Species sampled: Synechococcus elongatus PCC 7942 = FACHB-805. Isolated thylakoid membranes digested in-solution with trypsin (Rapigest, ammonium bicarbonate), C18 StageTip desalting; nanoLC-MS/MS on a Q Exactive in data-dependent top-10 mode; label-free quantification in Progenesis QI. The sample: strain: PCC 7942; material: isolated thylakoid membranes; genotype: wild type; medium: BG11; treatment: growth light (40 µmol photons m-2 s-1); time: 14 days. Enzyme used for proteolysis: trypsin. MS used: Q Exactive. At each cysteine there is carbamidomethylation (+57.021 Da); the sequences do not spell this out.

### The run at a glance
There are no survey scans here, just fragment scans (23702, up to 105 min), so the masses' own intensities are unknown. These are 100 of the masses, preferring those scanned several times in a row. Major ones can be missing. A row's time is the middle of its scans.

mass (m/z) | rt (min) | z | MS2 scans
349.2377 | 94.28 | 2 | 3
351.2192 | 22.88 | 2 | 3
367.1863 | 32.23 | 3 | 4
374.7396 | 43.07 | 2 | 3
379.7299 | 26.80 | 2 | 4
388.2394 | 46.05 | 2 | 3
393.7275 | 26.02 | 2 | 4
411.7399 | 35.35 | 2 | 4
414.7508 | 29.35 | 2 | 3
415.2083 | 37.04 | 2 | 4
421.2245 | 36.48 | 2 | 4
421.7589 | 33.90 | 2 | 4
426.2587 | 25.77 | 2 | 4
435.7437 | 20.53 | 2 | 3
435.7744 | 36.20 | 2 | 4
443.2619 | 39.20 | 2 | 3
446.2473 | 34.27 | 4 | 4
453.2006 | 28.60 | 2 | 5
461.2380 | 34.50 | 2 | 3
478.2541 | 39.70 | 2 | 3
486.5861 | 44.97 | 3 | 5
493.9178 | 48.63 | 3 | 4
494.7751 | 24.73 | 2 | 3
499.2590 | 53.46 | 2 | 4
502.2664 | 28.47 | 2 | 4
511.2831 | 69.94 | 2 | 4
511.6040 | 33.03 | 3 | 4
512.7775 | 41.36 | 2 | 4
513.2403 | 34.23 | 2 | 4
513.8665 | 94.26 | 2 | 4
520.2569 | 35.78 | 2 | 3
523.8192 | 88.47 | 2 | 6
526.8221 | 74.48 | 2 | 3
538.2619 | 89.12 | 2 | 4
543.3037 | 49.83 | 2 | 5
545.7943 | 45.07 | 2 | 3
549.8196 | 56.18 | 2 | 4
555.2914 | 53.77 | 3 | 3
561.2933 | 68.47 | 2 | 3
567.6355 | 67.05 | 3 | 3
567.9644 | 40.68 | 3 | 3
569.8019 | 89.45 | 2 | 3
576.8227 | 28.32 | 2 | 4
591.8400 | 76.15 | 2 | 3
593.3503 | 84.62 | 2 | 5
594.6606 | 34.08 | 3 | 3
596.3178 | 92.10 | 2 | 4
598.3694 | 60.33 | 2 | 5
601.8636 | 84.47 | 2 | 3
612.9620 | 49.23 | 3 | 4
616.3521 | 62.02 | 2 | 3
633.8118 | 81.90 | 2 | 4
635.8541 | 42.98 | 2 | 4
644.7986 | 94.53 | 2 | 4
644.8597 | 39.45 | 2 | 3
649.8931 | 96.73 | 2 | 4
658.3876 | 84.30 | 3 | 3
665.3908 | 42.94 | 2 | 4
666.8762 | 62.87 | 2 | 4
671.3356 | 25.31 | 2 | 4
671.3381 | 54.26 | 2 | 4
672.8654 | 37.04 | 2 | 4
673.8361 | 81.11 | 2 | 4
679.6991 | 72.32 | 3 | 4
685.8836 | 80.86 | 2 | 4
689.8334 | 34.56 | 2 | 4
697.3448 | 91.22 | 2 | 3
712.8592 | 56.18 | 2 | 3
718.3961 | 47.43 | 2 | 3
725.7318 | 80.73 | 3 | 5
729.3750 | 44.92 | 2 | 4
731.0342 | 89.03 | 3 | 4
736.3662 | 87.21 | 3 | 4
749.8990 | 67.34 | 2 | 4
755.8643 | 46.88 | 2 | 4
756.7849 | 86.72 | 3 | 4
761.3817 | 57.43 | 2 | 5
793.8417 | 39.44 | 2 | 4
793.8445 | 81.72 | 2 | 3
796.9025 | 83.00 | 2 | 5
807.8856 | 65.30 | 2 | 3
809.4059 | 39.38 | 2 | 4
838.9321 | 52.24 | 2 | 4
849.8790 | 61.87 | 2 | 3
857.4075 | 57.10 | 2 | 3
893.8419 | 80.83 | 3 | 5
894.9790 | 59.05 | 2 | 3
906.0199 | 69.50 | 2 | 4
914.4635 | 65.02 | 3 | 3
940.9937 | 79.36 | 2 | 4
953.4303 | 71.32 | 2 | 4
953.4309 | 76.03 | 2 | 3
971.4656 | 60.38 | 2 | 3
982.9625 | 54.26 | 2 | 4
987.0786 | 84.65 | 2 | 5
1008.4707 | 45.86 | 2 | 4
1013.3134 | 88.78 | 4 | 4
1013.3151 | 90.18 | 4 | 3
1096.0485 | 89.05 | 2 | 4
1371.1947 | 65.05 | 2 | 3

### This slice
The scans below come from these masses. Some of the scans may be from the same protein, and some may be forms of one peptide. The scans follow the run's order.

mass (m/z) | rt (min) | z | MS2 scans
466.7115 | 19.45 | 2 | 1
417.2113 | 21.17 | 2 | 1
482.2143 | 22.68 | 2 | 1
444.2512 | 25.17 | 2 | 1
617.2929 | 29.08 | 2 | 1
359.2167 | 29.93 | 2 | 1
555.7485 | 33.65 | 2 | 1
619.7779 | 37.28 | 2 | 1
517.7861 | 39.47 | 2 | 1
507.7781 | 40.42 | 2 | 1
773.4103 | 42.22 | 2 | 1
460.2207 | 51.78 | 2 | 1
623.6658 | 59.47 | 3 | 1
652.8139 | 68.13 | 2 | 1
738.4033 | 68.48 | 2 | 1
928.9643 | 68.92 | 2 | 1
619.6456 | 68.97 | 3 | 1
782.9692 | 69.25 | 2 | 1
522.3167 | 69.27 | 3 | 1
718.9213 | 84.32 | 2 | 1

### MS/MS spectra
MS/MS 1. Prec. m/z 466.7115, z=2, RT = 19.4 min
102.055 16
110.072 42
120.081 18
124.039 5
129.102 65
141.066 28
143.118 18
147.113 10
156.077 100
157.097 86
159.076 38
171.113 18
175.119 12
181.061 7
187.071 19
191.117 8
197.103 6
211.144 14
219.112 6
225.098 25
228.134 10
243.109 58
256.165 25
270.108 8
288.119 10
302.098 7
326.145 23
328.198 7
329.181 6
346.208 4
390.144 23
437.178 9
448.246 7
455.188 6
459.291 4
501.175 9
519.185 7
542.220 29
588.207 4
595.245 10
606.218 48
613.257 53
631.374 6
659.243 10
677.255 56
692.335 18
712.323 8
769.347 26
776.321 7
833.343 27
Peak labels:
y1 +H: 156.077
y2 +S: 243.109
y3 +M[+15.9949]: 390.144
y4 +E: 519.185
y5 +S: 606.218
y6 +A: 677.255
y7 +V: 776.321
y8 +G: 833.343
b2 +VG: 157.097
b3 +V: 256.165
y2-H2O: 225.098
y3-CH4SO: 326.145
y4-CH4SO: 455.188
y4-H2O: 501.175
y5-CH4SO: 542.220
y5-H2O: 588.207
y6-CH4SO: 613.257
y6-H2O: 659.243
y7-CH4SO: 712.323
y8-CH4SO: 769.347
a2: 129.102
AS-H2O internal: 141.066
VA-CO internal: 143.118
AS internal: 159.076
VA internal: 171.113
GVA internal: 228.134
ASE-H2O internal: 270.108
ASE internal: 288.119
imm(E): 102.055
imm(H): 110.072
Call: VGVASEM[+15.9949]SH (confidence 0.99)
From: Phosphoglycerate kinase (pgk, Q31P73)

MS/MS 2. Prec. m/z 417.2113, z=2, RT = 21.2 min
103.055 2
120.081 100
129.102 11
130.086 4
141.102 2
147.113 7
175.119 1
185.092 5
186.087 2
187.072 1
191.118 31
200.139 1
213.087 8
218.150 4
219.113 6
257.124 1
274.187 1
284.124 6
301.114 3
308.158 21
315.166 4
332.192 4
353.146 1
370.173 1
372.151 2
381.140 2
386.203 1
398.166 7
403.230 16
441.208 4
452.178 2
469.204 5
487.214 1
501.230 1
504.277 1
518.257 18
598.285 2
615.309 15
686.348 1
Peak labels:
y1 +K: 147.113
y2 +A: 218.150
y3 +N: 332.192
y4 +A: 403.230
y5 +D: 518.257
y6 +P: 615.309
y6++: 308.158
y7 +A: 686.348
b2 +FA: 219.113
y1-H2O: 129.102
y1-NH3: 130.086
y2-H2O: 200.139
y3-NH3: 315.166
y4-NH3: 386.203
y5-NH3: 501.230
y6-NH3: 598.285
a2: 191.118
PD-CO internal: 185.092
AN internal: 186.087
DA internal: 187.072
PD internal: 213.087
ANA internal: 257.124
APD internal: 284.124
DAN internal: 301.114
DANA internal: 372.151
PDAN internal: 398.166
PDANA internal: 469.204
imm(F): 120.081
Call: FAPDANAK (confidence 0.99)
From: Phosphoglycerate kinase (pgk, Q31P73)

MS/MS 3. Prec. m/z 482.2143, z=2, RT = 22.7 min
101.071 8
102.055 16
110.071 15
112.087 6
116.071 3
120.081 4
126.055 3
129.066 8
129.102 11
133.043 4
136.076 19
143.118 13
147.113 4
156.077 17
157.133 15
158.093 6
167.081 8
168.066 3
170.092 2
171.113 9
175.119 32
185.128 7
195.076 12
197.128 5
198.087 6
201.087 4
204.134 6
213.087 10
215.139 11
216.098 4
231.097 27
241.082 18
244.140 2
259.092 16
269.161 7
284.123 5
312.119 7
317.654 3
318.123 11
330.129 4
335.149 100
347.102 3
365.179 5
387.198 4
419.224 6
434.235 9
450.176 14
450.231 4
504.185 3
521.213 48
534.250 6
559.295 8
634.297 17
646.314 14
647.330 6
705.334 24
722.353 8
Peak labels:
y1 +R: 175.119
y2 +C: 335.149
y3 +D: 450.176
y4 +A: 521.213
y5 +L: 634.297
y5++: 317.654
y6 +A: 705.334
b2 +EE: 259.092
b3 +A: 330.129
y1-NH3: 158.093
y2-NH3: 318.123
y4-NH3: 504.185
b2-H2O: 241.082
b3-H2O: 312.119
a1: 102.055
a2: 231.097
AL-CO internal: 157.133
AL internal: 185.128
EA internal: 201.087
ADC internal: 347.102
imm(R-NH3): 112.087
imm(C(cam)): 133.043
Call: EEALADCR (confidence 0.99)
From: Phosphoglycerate kinase (pgk, Q31P73)

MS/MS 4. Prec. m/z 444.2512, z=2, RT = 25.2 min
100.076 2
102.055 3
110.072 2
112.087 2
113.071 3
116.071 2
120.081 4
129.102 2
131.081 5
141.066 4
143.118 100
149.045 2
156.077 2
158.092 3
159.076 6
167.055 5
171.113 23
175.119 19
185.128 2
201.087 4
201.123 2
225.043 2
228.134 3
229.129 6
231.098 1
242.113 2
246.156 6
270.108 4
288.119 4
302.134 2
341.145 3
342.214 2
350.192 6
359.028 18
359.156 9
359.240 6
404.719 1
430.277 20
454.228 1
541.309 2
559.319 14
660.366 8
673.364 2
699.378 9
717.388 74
Peak labels:
y1 +R: 175.119
y2 +A: 246.156
y3 +I: 359.240
y4 +A: 430.277
y5 +E: 559.319
y6 +T: 660.366
y7 +G: 717.388
b2 +AV: 171.113
b3 +G: 228.134
y1-NH3: 158.092
y2-NH3: 229.129
y3-NH3: 342.214
y5-H2O: 541.309
y7-H2O: 699.378
y7-H2O++: 350.192
a2: 143.118
GT-CO internal: 131.081
GT-H2O internal: 141.066
GT internal: 159.076
AI internal: 185.128
EA internal: 201.087
TE internal: 231.098
GTE-H2O internal: 270.108
GTE internal: 288.119
TEA internal: 302.134
GTEA internal: 359.156
imm(E): 102.055
imm(R-NH3): 112.087
Call: AVGTEAIAR (confidence 0.99)
From: Phosphoglycerate kinase (pgk, Q31P73)

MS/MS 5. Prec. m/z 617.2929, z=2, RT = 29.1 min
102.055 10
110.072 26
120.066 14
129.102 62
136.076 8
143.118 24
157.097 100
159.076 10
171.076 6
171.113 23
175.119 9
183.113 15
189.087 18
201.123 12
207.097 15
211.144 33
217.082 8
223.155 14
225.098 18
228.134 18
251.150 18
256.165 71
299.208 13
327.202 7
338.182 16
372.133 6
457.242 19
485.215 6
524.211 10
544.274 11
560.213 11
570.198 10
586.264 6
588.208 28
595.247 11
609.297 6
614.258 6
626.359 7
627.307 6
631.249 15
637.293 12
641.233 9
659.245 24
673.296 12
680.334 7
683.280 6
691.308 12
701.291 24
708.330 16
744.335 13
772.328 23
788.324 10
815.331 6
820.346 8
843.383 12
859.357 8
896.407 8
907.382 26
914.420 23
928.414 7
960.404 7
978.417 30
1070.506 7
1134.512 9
Compared with scan 1, the neutral mass is about 301.16 Da heavier. Shared peaks include scan 1's b2 and b3. Shifted by that mass: scan 1's y1 to 457.242 (y4 here), y2 to 544.274 (y5 here), y3 to 691.308 (y6 here), y4 to 820.346 (y7 here), y5 to 907.382 (y8 here).
Peak labels:
y1 +T: 120.066
y2 +S: 207.097
y4 +HI: 457.242
y5 +S: 544.274
y6 +M[+15.9949]: 691.308
y7 +E: 820.346
y8 +S: 907.382
y9 +A: 978.417
y11 +GV: 1134.512
b2 +VG: 157.097
b3 +V: 256.165
b4 +A: 327.202
y1-H2O: 102.055
y2-H2O: 189.087
y6-CH4SO: 627.307
y6-H2O: 673.296
y8-CH4SO: 843.383
y9-CH4SO: 914.420
y9-H2O: 960.404
y11-CH4SO: 1070.506
a2: 129.102
a4: 299.208
VA-CO internal: 143.118
AS internal: 159.076
VA internal: 171.113
IS-H2O internal: 183.113
IS internal: 201.123
SE internal: 217.082
HI-CO internal: 223.155
SH internal: 225.098
GVA internal: 228.134
HI internal: 251.150
SHI internal: 338.182
M[+15.9949]SH internal: 372.133
M[+15.9949]SHI internal: 485.215
imm(H): 110.072
Call: VGVASEM[+15.9949]SHIST (confidence 0.99)
From: Phosphoglycerate kinase (pgk, Q31P73)

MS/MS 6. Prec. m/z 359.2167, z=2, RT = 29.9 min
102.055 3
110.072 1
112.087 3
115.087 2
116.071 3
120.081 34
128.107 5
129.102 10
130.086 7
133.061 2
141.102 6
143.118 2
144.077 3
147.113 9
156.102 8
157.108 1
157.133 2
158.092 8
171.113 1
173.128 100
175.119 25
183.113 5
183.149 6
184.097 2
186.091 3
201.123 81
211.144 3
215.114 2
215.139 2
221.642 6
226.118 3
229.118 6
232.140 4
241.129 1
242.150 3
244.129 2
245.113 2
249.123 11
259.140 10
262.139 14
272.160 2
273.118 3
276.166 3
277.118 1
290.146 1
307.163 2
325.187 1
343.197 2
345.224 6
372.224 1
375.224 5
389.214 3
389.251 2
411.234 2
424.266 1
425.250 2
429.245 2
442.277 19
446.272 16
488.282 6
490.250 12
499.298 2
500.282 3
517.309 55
Peak labels:
y1 +R: 175.119
y2 +T: 276.166
y3 +L: 389.251
y4 +G: 446.272
y5 +A: 517.309
b2 +SL: 201.123
b3 +A: 272.160
y1-H2O: 157.108
y1-NH3: 158.092
y2-NH3: 259.140
y3-NH3: 372.224
y4-NH3: 429.245
y5-H2O: 499.298
y5-NH3: 500.282
b2-H2O: 183.113
a2: 173.128
GL-CO internal: 143.118
GL internal: 171.113
LT internal: 215.139
LAG internal: 242.150
AGLT internal: 343.197
imm(R-NH3): 112.087
Call: SLAGLTR (confidence 0.98)
From: Phosphoglycerate kinase (pgk, Q31P73)

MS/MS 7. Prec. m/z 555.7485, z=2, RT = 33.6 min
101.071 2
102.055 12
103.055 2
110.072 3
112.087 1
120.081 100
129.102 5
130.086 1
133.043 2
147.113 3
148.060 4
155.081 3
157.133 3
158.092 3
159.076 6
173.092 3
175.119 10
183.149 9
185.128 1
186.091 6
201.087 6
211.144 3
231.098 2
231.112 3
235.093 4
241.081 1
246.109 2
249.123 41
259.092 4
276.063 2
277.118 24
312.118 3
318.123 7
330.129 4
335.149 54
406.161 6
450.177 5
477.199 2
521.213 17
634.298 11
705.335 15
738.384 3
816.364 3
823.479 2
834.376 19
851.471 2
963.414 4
Relative to scan 3, this peptide measures about 147.07 Da heavier. Shared peaks include that scan's y1, y2, y3, y4, y5 and y6. Moved by the same mass: scan 3's b2 to 406.161 (b3 here), b3 to 477.199 (b4 here).
Peak labels:
y1 +R: 175.119
y2 +C: 335.149
y3 +D: 450.177
y4 +A: 521.213
y5 +L: 634.298
y6 +A: 705.335
y7 +E: 834.376
y8 +E: 963.414
b2 +FE: 277.118
b3 +E: 406.161
b4 +A: 477.199
y1-NH3: 158.092
y2-NH3: 318.123
y7-H2O: 816.364
a2: 249.123
AL-CO internal: 157.133
EA-CO internal: 173.092
AL internal: 185.128
EA internal: 201.087
EE-CO internal: 231.098
EE-H2O internal: 241.081
EE internal: 259.092
DC internal: 276.063
EEA-H2O internal: 312.118
EEA internal: 330.129
imm(E): 102.055
imm(R-NH3): 112.087
imm(F): 120.081
imm(C(cam)): 133.043
Call: FEEALADCR (confidence 0.99)
From: Phosphoglycerate kinase (pgk, Q31P73)

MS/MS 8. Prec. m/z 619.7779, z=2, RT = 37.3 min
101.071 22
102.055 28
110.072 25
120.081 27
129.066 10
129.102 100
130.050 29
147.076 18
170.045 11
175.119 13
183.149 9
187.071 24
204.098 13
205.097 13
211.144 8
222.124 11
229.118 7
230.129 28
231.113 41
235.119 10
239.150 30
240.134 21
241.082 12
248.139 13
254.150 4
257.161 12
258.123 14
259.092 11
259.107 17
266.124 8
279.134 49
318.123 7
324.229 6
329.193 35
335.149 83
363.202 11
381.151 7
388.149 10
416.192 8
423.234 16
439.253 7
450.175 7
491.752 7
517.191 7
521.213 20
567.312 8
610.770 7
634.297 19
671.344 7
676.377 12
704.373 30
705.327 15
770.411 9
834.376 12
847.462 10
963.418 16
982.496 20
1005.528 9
Against scan 7, the neutral mass is about 128.06 Da heavier. The peaks in common include that scan's y1, y2, y3, y4, y5, y6, y7 and y8.
Peak labels:
y1 +R: 175.119
y2 +C: 335.149
y3 +D: 450.175
y4 +A: 521.213
y5 +L: 634.297
y6 +A: 705.327
y7 +E: 834.376
y8 +E: 963.418
y2-NH3: 318.123
b2-H2O: 258.123
b2-NH3: 259.107
b3-NH3: 388.149
b4-NH3: 517.191
a1: 101.071
a2: 248.139
precursor-H2O++: 610.770
imm(E): 102.055
imm(F): 120.081
Call: QFEEALADCR (confidence 0.99)
From: Phosphoglycerate kinase (pgk, Q31P73)

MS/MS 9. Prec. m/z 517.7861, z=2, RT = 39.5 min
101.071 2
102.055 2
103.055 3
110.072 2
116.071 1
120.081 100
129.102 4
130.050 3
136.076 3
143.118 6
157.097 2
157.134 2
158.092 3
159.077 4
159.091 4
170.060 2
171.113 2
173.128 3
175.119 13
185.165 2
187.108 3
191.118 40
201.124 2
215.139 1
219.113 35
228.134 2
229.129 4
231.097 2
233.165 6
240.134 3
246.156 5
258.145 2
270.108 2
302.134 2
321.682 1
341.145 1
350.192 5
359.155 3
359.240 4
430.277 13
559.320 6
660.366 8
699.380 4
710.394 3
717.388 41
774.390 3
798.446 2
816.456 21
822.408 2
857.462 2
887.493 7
Relative to scan 4, the neutral mass is about 147.07 Da heavier. Recurring here: that scan's y1, y2, y3, y4, y5, y6 and y7.
Peak labels:
y1 +R: 175.119
y2 +A: 246.156
y3 +I: 359.240
y4 +A: 430.277
y5 +E: 559.320
y6 +T: 660.366
y7 +G: 717.388
y8 +V: 816.456
y9 +A: 887.493
b2 +FA: 219.113
y1-NH3: 158.092
y2-NH3: 229.129
y6-H2O++: 321.682
y7-H2O: 699.380
y7-H2O++: 350.192
y8-H2O: 798.446
a2: 191.118
VG-CO internal: 129.102
AV-CO internal: 143.118
VG internal: 157.097
GT internal: 159.077
AV internal: 171.113
AVG internal: 228.134
TE internal: 231.097
VGT-H2O internal: 240.134
VGT internal: 258.145
TEA internal: 302.134
GTEA internal: 359.155
imm(E): 102.055
imm(F): 120.081
Call: FAVGTEAIAR (confidence 0.99)
From: Phosphoglycerate kinase (pgk, Q31P73)

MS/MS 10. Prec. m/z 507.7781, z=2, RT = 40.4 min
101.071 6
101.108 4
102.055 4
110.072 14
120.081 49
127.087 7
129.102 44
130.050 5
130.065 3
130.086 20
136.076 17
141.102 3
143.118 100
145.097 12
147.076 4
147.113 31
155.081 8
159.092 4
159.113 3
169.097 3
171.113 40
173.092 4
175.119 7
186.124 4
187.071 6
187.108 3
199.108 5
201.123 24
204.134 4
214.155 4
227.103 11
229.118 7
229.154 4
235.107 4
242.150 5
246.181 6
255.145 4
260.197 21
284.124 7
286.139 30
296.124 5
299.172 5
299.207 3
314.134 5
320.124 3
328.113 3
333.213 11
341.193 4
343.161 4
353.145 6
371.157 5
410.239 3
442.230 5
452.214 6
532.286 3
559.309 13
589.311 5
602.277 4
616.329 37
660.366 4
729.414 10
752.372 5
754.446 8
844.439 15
Peak labels:
y1 +K: 147.113
y2 +V: 246.181
y3 +S: 333.213
y5 +PE: 559.309
y6 +G: 616.329
y7 +I: 729.414
y8 +D: 844.439
b2 +GL: 171.113
b3 +D: 286.139
y1-H2O: 129.102
y1-NH3: 130.086
y2-NH3: 229.154
a2: 143.118
GP-CO internal: 127.087
GP internal: 155.081
SV-CO internal: 159.113
SV-H2O internal: 169.097
SV internal: 187.108
PE-CO internal: 199.108
LD-CO internal: 201.123
PE internal: 227.103
LD internal: 229.118
GPE internal: 284.124
PES-H2O internal: 296.124
PES internal: 314.134
GPES internal: 371.157
imm(K): 101.108
imm(E): 102.055
Call: GLDIGPESVK (confidence 0.99)
From: Phosphoglycerate kinase (pgk, Q31P73)

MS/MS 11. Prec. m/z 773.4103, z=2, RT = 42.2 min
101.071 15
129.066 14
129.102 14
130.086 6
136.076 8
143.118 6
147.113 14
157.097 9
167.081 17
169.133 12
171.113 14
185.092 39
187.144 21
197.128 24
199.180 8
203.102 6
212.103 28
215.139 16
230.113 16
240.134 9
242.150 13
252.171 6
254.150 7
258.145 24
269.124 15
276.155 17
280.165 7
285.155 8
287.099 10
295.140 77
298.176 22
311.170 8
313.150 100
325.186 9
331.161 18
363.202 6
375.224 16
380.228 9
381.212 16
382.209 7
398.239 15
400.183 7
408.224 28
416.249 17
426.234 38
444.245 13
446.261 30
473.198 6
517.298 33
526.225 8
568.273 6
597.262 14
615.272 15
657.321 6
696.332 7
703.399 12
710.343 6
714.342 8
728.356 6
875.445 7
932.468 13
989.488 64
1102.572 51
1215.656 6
Peak labels:
y1 +K: 147.113
y2 +E: 276.155
y3 +V: 375.224
y4 +A: 446.261
y5 +A: 517.298
y7 +SV: 703.399
y9 +GD: 875.445
y10 +G: 932.468
y11 +G: 989.488
y12 +I: 1102.572
y13 +I: 1215.656
b2 +GA: 129.066
b3 +T: 230.113
b4 +T: 331.161
b5 +I: 444.245
y1-H2O: 129.102
y1-NH3: 130.086
y2-H2O: 258.145
b3-H2O: 212.103
b4-H2O: 313.150
b5-H2O: 426.234
a2: 101.071
a5: 416.249
IG-CO internal: 143.118
IG internal: 171.113
TT-H2O internal: 185.092
TI-CO internal: 187.144
TI-H2O internal: 197.128
TT internal: 203.102
TI internal: 215.139
VAA internal: 242.150
IGGG internal: 285.155
GGGD internal: 287.099
Call: GATTIIGGGDSVAAVEK (confidence 0.99)
From: Phosphoglycerate kinase (pgk, Q31P73)

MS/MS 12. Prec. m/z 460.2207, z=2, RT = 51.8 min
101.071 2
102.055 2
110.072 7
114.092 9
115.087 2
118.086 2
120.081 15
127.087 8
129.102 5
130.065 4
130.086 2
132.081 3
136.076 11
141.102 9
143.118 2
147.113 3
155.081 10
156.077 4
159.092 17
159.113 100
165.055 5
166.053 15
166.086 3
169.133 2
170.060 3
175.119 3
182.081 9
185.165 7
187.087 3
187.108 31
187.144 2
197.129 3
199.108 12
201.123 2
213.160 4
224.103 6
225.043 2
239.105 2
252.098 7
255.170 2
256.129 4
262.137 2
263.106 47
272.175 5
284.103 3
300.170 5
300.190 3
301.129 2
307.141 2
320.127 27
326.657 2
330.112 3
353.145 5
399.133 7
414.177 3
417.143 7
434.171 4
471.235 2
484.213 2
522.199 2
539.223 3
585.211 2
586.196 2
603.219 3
Peak labels:
y1 +M[+15.9949]: 166.053
y2 +P: 263.106
y3 +G: 320.127
y4 +N: 434.171
b2 +SV: 187.108
b3 +I: 300.190
y1-CH4SO: 102.055
y2-CH4SO: 199.108
y3-CH4SO: 256.129
y4-NH3: 417.143
y5-NH3: 603.219
a2: 159.113
GP-CO internal: 127.087
GP internal: 155.081
VI-CO internal: 185.165
VI internal: 213.160
IW-CO internal: 272.175
IW internal: 300.170
WN internal: 301.129
IWNG internal: 471.235
imm(W): 159.092
Call: SVIWNGPM[+15.9949] (confidence 0.99)
From: Phosphoglycerate kinase (pgk, Q31P73)

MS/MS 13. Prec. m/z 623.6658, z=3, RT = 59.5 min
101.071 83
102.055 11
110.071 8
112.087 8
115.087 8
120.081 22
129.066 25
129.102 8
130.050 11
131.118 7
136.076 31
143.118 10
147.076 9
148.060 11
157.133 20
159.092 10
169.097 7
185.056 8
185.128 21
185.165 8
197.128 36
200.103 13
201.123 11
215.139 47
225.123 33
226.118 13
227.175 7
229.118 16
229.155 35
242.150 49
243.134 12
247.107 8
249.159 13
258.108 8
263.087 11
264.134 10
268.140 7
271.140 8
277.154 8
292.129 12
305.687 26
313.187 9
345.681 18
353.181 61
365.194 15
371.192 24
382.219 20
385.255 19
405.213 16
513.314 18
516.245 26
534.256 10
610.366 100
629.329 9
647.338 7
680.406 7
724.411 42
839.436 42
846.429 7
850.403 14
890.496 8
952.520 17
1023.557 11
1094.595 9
Peak labels:
y2 +PL: 229.155
y3 +R: 385.255
y4 +Q: 513.314
y5 +P: 610.366
y5++: 305.687
y6 +N: 724.411
y7 +D: 839.436
y8 +I: 952.520
y9 +A: 1023.557
y10 +A: 1094.595
b2 +EL: 243.134
b3 +Q: 371.192
b4 +Y: 534.256
b5 +L: 647.338
b7 +QA: 846.429
b2-H2O: 225.123
b3-H2O: 353.181
b4-H2O: 516.245
b5-H2O: 629.329
a1: 102.055
a2: 215.139
AI-CO internal: 157.133
AI internal: 185.128
QA internal: 200.103
ID-CO internal: 201.123
PQ internal: 226.118
ID internal: 229.118
LQ internal: 242.150
YL-CO internal: 249.159
QY-CO internal: 264.134
QAA internal: 271.140
YL internal: 277.154
QY internal: 292.129
LQA internal: 313.187
PQR internal: 382.219
LQY internal: 405.213
imm(Q): 101.071
imm(R-NH3): 112.087
imm(Y): 136.076
Call: ELQYLQAAIDNPQRPL (confidence 0.99)
From: Phosphoglycerate kinase (pgk, Q31P73)

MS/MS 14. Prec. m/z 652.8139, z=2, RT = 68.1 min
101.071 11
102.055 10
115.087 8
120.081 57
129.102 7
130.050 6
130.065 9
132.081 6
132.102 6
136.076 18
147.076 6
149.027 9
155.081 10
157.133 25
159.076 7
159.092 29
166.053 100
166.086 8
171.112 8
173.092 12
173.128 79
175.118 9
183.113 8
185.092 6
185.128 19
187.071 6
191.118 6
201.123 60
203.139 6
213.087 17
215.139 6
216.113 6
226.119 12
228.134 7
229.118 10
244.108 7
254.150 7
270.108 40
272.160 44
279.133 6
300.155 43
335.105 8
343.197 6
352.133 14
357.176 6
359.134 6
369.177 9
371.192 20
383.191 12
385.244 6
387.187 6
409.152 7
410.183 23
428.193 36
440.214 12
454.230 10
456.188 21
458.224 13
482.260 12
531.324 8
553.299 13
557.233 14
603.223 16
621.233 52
Peak labels:
y1 +M[+15.9949]: 166.053
y2 +W: 352.133
y3 +G: 409.152
y5 +PD: 621.233
b2 +TV: 201.123
b3 +A: 272.160
b4 +I: 385.244
y1-CH4SO: 102.055
y5-CH4SO: 557.233
y5-H2O: 603.223
b2-H2O: 183.113
b3-H2O: 254.150
b5-H2O: 482.260
b6-H2O: 553.299
a2: 173.128
AI-CO internal: 157.133
DA-CO internal: 159.076
VA internal: 171.112
PD-CO internal: 185.092
AI internal: 185.128
DA internal: 187.071
PD internal: 213.087
GW-CO internal: 216.113
ID internal: 229.118
GW internal: 244.108
PDG internal: 270.108
AID internal: 300.155
DGW internal: 359.134
AIDA internal: 371.192
IPDG internal: 383.191
PDGW internal: 456.188
imm(W): 159.092
Call: TVAIDAIPDGWM[+15.9949] (confidence 0.99)
From: Phosphoglycerate kinase (pgk, Q31P73)

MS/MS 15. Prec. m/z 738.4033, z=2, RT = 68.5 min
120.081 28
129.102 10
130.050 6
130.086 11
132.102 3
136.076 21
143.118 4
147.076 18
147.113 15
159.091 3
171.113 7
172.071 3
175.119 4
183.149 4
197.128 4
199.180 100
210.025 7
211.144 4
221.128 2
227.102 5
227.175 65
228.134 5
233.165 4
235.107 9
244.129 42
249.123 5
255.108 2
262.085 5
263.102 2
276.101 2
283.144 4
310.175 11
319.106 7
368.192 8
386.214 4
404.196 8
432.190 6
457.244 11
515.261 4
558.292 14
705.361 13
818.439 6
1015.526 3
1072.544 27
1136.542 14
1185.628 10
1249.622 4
Peak labels:
y1 +K: 147.113
y2 +Y: 310.175
y3 +F: 457.244
y4 +T: 558.292
y5 +F: 705.361
y6 +I: 818.439
y10: 1136.542
y11 +I: 1249.622
b2 +LL: 227.175
y1-H2O: 129.102
y1-NH3: 130.086
y9-CH4SO: 1015.526
y10-CH4SO: 1072.544
y11-CH4SO: 1185.628
a2: 199.180
IG-CO internal: 143.118
IG internal: 171.113
GGG internal: 172.071
FT-CO internal: 221.128
IGG internal: 228.134
FT internal: 249.123
GGM[+15.9949] internal: 262.085
GGGM[+15.9949] internal: 319.106
imm(F): 120.081
imm(Y): 136.076
Call: LLIGGGM[+15.9949]IFTFYK (confidence 0.99)
From: Phosphoglycerate kinase (pgk, Q31P73)

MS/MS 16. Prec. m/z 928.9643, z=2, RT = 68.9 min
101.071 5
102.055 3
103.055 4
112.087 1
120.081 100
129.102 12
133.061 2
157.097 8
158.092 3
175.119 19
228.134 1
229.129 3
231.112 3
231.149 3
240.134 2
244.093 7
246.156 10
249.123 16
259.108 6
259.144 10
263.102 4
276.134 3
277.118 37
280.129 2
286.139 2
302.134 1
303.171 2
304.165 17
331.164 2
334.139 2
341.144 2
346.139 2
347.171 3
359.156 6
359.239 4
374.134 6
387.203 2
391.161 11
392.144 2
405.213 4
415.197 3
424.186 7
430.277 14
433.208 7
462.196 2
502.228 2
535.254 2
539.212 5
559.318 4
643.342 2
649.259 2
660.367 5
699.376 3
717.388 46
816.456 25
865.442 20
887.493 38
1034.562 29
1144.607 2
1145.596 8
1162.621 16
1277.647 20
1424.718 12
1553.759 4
Relative to scan 9, the neutral mass is about 822.36 Da heavier. The peaks in common include scan 9's y2, y3, y4, y5, y6, y7, y8 and y9.
Peak labels:
y1 +R: 175.119
y2 +A: 246.156
y3 +I: 359.239
y4 +A: 430.277
y5 +E: 559.318
y6 +T: 660.367
y7 +G: 717.388
y8 +V: 816.456
y9 +A: 887.493
y10 +F: 1034.562
y11 +Q: 1162.621
y12 +D: 1277.647
y13 +F: 1424.718
y14 +E: 1553.759
b2 +GV: 157.097
b3 +F: 304.165
b4 +E: 433.208
y1-NH3: 158.092
y2-NH3: 229.129
y6-NH3: 643.342
y7-H2O: 699.376
y11-H2O: 1144.607
y11-NH3: 1145.596
b4-H2O: 415.197
a2: 129.102
a4: 405.213
AVG internal: 228.134
DQ internal: 244.093
FE-CO internal: 249.123
FE-H2O internal: 259.108
FD internal: 263.102
QF internal: 276.134
FE internal: 277.118
TEA internal: 302.134
QFA internal: 347.171
GTEA internal: 359.156
EFD-H2O internal: 374.134
FDQ internal: 391.161
EFD internal: 392.144
FEF internal: 424.186
DQFA internal: 462.196
FEFD internal: 539.212
imm(Q): 101.071
imm(E): 102.055
imm(R-NH3): 112.087
imm(F): 120.081
Call: GVFEFDQFAVGTEAIAR (confidence 0.99)
From: Phosphoglycerate kinase (pgk, Q31P73)

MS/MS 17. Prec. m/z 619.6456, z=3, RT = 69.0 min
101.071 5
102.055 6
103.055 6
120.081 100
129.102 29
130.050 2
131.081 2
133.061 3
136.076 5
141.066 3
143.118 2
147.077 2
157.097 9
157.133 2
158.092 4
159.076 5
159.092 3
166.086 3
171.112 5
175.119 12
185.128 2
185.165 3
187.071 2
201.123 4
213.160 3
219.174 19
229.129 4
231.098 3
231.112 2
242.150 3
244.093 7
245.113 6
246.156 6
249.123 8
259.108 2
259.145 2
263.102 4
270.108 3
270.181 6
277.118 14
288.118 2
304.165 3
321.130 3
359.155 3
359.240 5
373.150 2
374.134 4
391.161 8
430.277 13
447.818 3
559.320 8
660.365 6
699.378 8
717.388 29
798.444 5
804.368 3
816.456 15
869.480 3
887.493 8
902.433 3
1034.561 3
Same neutral mass as scan 16, at another charge and at about the same time. The peaks in common include scan 16's y3, y4, y5, y6, y7, y8, y9 and y10.
Peak labels:
y1 +R: 175.119
y2 +A: 246.156
y3 +I: 359.240
y4 +A: 430.277
y5 +E: 559.320
y6 +T: 660.365
y7 +G: 717.388
y8 +V: 816.456
y9 +A: 887.493
y10 +F: 1034.561
b2 +GV: 157.097
b3 +F: 304.165
y1-NH3: 158.092
y2-NH3: 229.129
y7-H2O: 699.378
y8-H2O: 798.444
y9-H2O: 869.480
a2: 129.102
GT-CO internal: 131.081
GT-H2O internal: 141.066
AV-CO internal: 143.118
AI-CO internal: 157.133
GT internal: 159.076
AV internal: 171.112
AI internal: 185.128
TE internal: 231.098
DQ internal: 244.093
FE-CO internal: 249.123
FE-H2O internal: 259.108
FD internal: 263.102
GTE-H2O internal: 270.108
FE internal: 277.118
GTE internal: 288.118
GTEA internal: 359.155
FDQ internal: 391.161
imm(Q): 101.071
imm(E): 102.055
imm(F): 120.081
Call: GVFEFDQFAVGTEAIAR (confidence 0.99)
From: Phosphoglycerate kinase (pgk, Q31P73)

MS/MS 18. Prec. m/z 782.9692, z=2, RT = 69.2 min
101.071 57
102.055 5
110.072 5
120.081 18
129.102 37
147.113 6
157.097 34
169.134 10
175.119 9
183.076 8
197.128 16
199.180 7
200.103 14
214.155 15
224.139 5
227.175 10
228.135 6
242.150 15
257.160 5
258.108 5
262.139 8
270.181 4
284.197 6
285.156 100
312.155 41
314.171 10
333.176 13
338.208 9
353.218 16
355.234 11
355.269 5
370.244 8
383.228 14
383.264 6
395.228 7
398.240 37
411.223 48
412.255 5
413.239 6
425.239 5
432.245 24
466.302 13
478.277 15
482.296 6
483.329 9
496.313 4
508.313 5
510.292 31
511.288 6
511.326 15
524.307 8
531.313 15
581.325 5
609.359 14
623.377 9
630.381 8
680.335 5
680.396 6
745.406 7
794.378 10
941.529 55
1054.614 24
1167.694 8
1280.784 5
Peak labels:
y1 +K: 147.113
y2 +D: 262.139
y3 +A: 333.176
y4 +V: 432.245
y5 +V: 531.313
y6 +V: 630.381
y7 +D: 745.406
y9 +PV: 941.529
y10 +L: 1054.614
y11 +L: 1167.694
y12 +L: 1280.784
b2 +GV: 157.097
b3 +Q: 285.156
b4 +L: 398.240
b5 +L: 511.326
a2: 129.102
a3: 257.160
a4: 370.244
a5: 483.329
PV-CO internal: 169.134
PV internal: 197.128
LL-CO internal: 199.180
QL-CO internal: 214.155
LL internal: 227.175
VQ internal: 228.135
QL internal: 242.150
VVA internal: 270.181
PVD internal: 312.155
VDV internal: 314.171
QLL internal: 355.234
PVDV internal: 411.223
VDVV internal: 413.239
LPVD internal: 425.239
PVDVV internal: 510.292
PVDVVV internal: 609.359
imm(Q): 101.071
Call: GVQLLLPVDVVVADK (confidence 0.99)
From: Phosphoglycerate kinase (pgk, Q31P73)

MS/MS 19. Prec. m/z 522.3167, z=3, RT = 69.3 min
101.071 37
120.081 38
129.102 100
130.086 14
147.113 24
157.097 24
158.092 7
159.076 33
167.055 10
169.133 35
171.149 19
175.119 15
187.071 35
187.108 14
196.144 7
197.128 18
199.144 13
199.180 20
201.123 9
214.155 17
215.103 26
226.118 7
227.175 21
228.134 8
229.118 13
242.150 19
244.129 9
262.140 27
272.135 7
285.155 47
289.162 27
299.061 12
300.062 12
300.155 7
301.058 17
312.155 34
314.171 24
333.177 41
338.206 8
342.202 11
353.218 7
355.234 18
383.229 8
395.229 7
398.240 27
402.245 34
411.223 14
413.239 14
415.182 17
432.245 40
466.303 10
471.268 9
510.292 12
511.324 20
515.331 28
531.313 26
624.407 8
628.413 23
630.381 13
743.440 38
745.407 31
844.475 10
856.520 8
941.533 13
The same neutral mass as scan 18, in a different charge state and at about the same time. Shared peaks include that scan's y1, y2, y3, y4, y5, y6, y7 and y9.
Peak labels:
y1 +K: 147.113
y2 +D: 262.140
y3 +A: 333.177
y4 +V: 432.245
y5 +V: 531.313
y6 +V: 630.381
y7 +D: 745.407
y8 +V: 844.475
y9 +P: 941.533
y9++: 471.268
b2 +GV: 157.097
b3 +Q: 285.155
b4 +L: 398.240
b5 +L: 511.324
b6 +L: 624.407
y1-NH3: 130.086
y2-H2O: 244.129
a2: 129.102
PVD internal: 312.155
VDV internal: 314.171
QLL internal: 355.234
PVDV internal: 411.223
VDVV internal: 413.239
PVDVV internal: 510.292
imm(Q): 101.071
Call: GVQLLLPVDVVVADK (confidence 0.99)
From: Phosphoglycerate kinase (pgk, Q31P73)

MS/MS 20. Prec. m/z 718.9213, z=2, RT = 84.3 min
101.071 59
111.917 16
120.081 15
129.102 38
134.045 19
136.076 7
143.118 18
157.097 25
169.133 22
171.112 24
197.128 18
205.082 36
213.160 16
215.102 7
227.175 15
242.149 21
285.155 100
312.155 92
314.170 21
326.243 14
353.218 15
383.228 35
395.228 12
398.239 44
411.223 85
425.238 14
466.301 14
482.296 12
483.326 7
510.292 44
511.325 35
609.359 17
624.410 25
Against scan 18, the neutral mass is about 128.10 Da lighter. Recurring here: scan 18's b2, b3, b4 and b5. Moved by the same mass: that scan's y2 to 134.045 (y1 here), y3 to 205.082 (y2 here).
Peak labels:
y1 +D: 134.045
y2 +A: 205.082
b2 +GV: 157.097
b3 +Q: 285.155
b4 +L: 398.239
b5 +L: 511.325
b6 +L: 624.410
a2: 129.102
a5: 483.326
PVD internal: 312.155
VDV internal: 314.170
PVDV internal: 411.223
LPVD internal: 425.238
PVDVV internal: 510.292
PVDVVV internal: 609.359
imm(Q): 101.071
Call: GVQLLLPVDVVVAD (confidence 0.99)
From: Phosphoglycerate kinase (pgk, Q31P73)

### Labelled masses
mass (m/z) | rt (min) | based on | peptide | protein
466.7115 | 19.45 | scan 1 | VGVASEM[+15.9949]SH | pgk
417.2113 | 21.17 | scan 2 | FAPDANAK | pgk
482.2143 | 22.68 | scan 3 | EEALADCR | pgk
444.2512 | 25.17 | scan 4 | AVGTEAIAR | pgk
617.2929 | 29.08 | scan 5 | VGVASEM[+15.9949]SHIST | pgk
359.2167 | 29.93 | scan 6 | SLAGLTR | pgk
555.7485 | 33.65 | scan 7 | FEEALADCR | pgk
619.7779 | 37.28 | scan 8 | QFEEALADCR | pgk
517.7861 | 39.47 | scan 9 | FAVGTEAIAR | pgk
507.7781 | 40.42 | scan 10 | GLDIGPESVK | pgk
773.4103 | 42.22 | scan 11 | GATTIIGGGDSVAAVEK | pgk
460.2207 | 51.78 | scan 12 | SVIWNGPM[+15.9949] | pgk
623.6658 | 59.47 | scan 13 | ELQYLQAAIDNPQRPL | pgk
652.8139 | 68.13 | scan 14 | TVAIDAIPDGWM[+15.9949] | pgk
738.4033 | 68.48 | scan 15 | LLIGGGM[+15.9949]IFTFYK | pgk
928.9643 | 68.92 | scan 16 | GVFEFDQFAVGTEAIAR | pgk
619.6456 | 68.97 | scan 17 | GVFEFDQFAVGTEAIAR | pgk
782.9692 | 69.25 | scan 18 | GVQLLLPVDVVVADK | pgk
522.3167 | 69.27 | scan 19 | GVQLLLPVDVVVADK | pgk
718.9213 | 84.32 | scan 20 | GVQLLLPVDVVVAD | pgk

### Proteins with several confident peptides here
- Scans 1, 2, 3, 4, 5, 6, 7, 8, 9, 10, 11, 12, 13, 14, 15, 16, 17, 18, 19 and 20: 18 peptides of Phosphoglycerate kinase (pgk, Q31P73). These scans cover residues 179-194, 220-232, 262-348 and 350-378 of its 402 residues.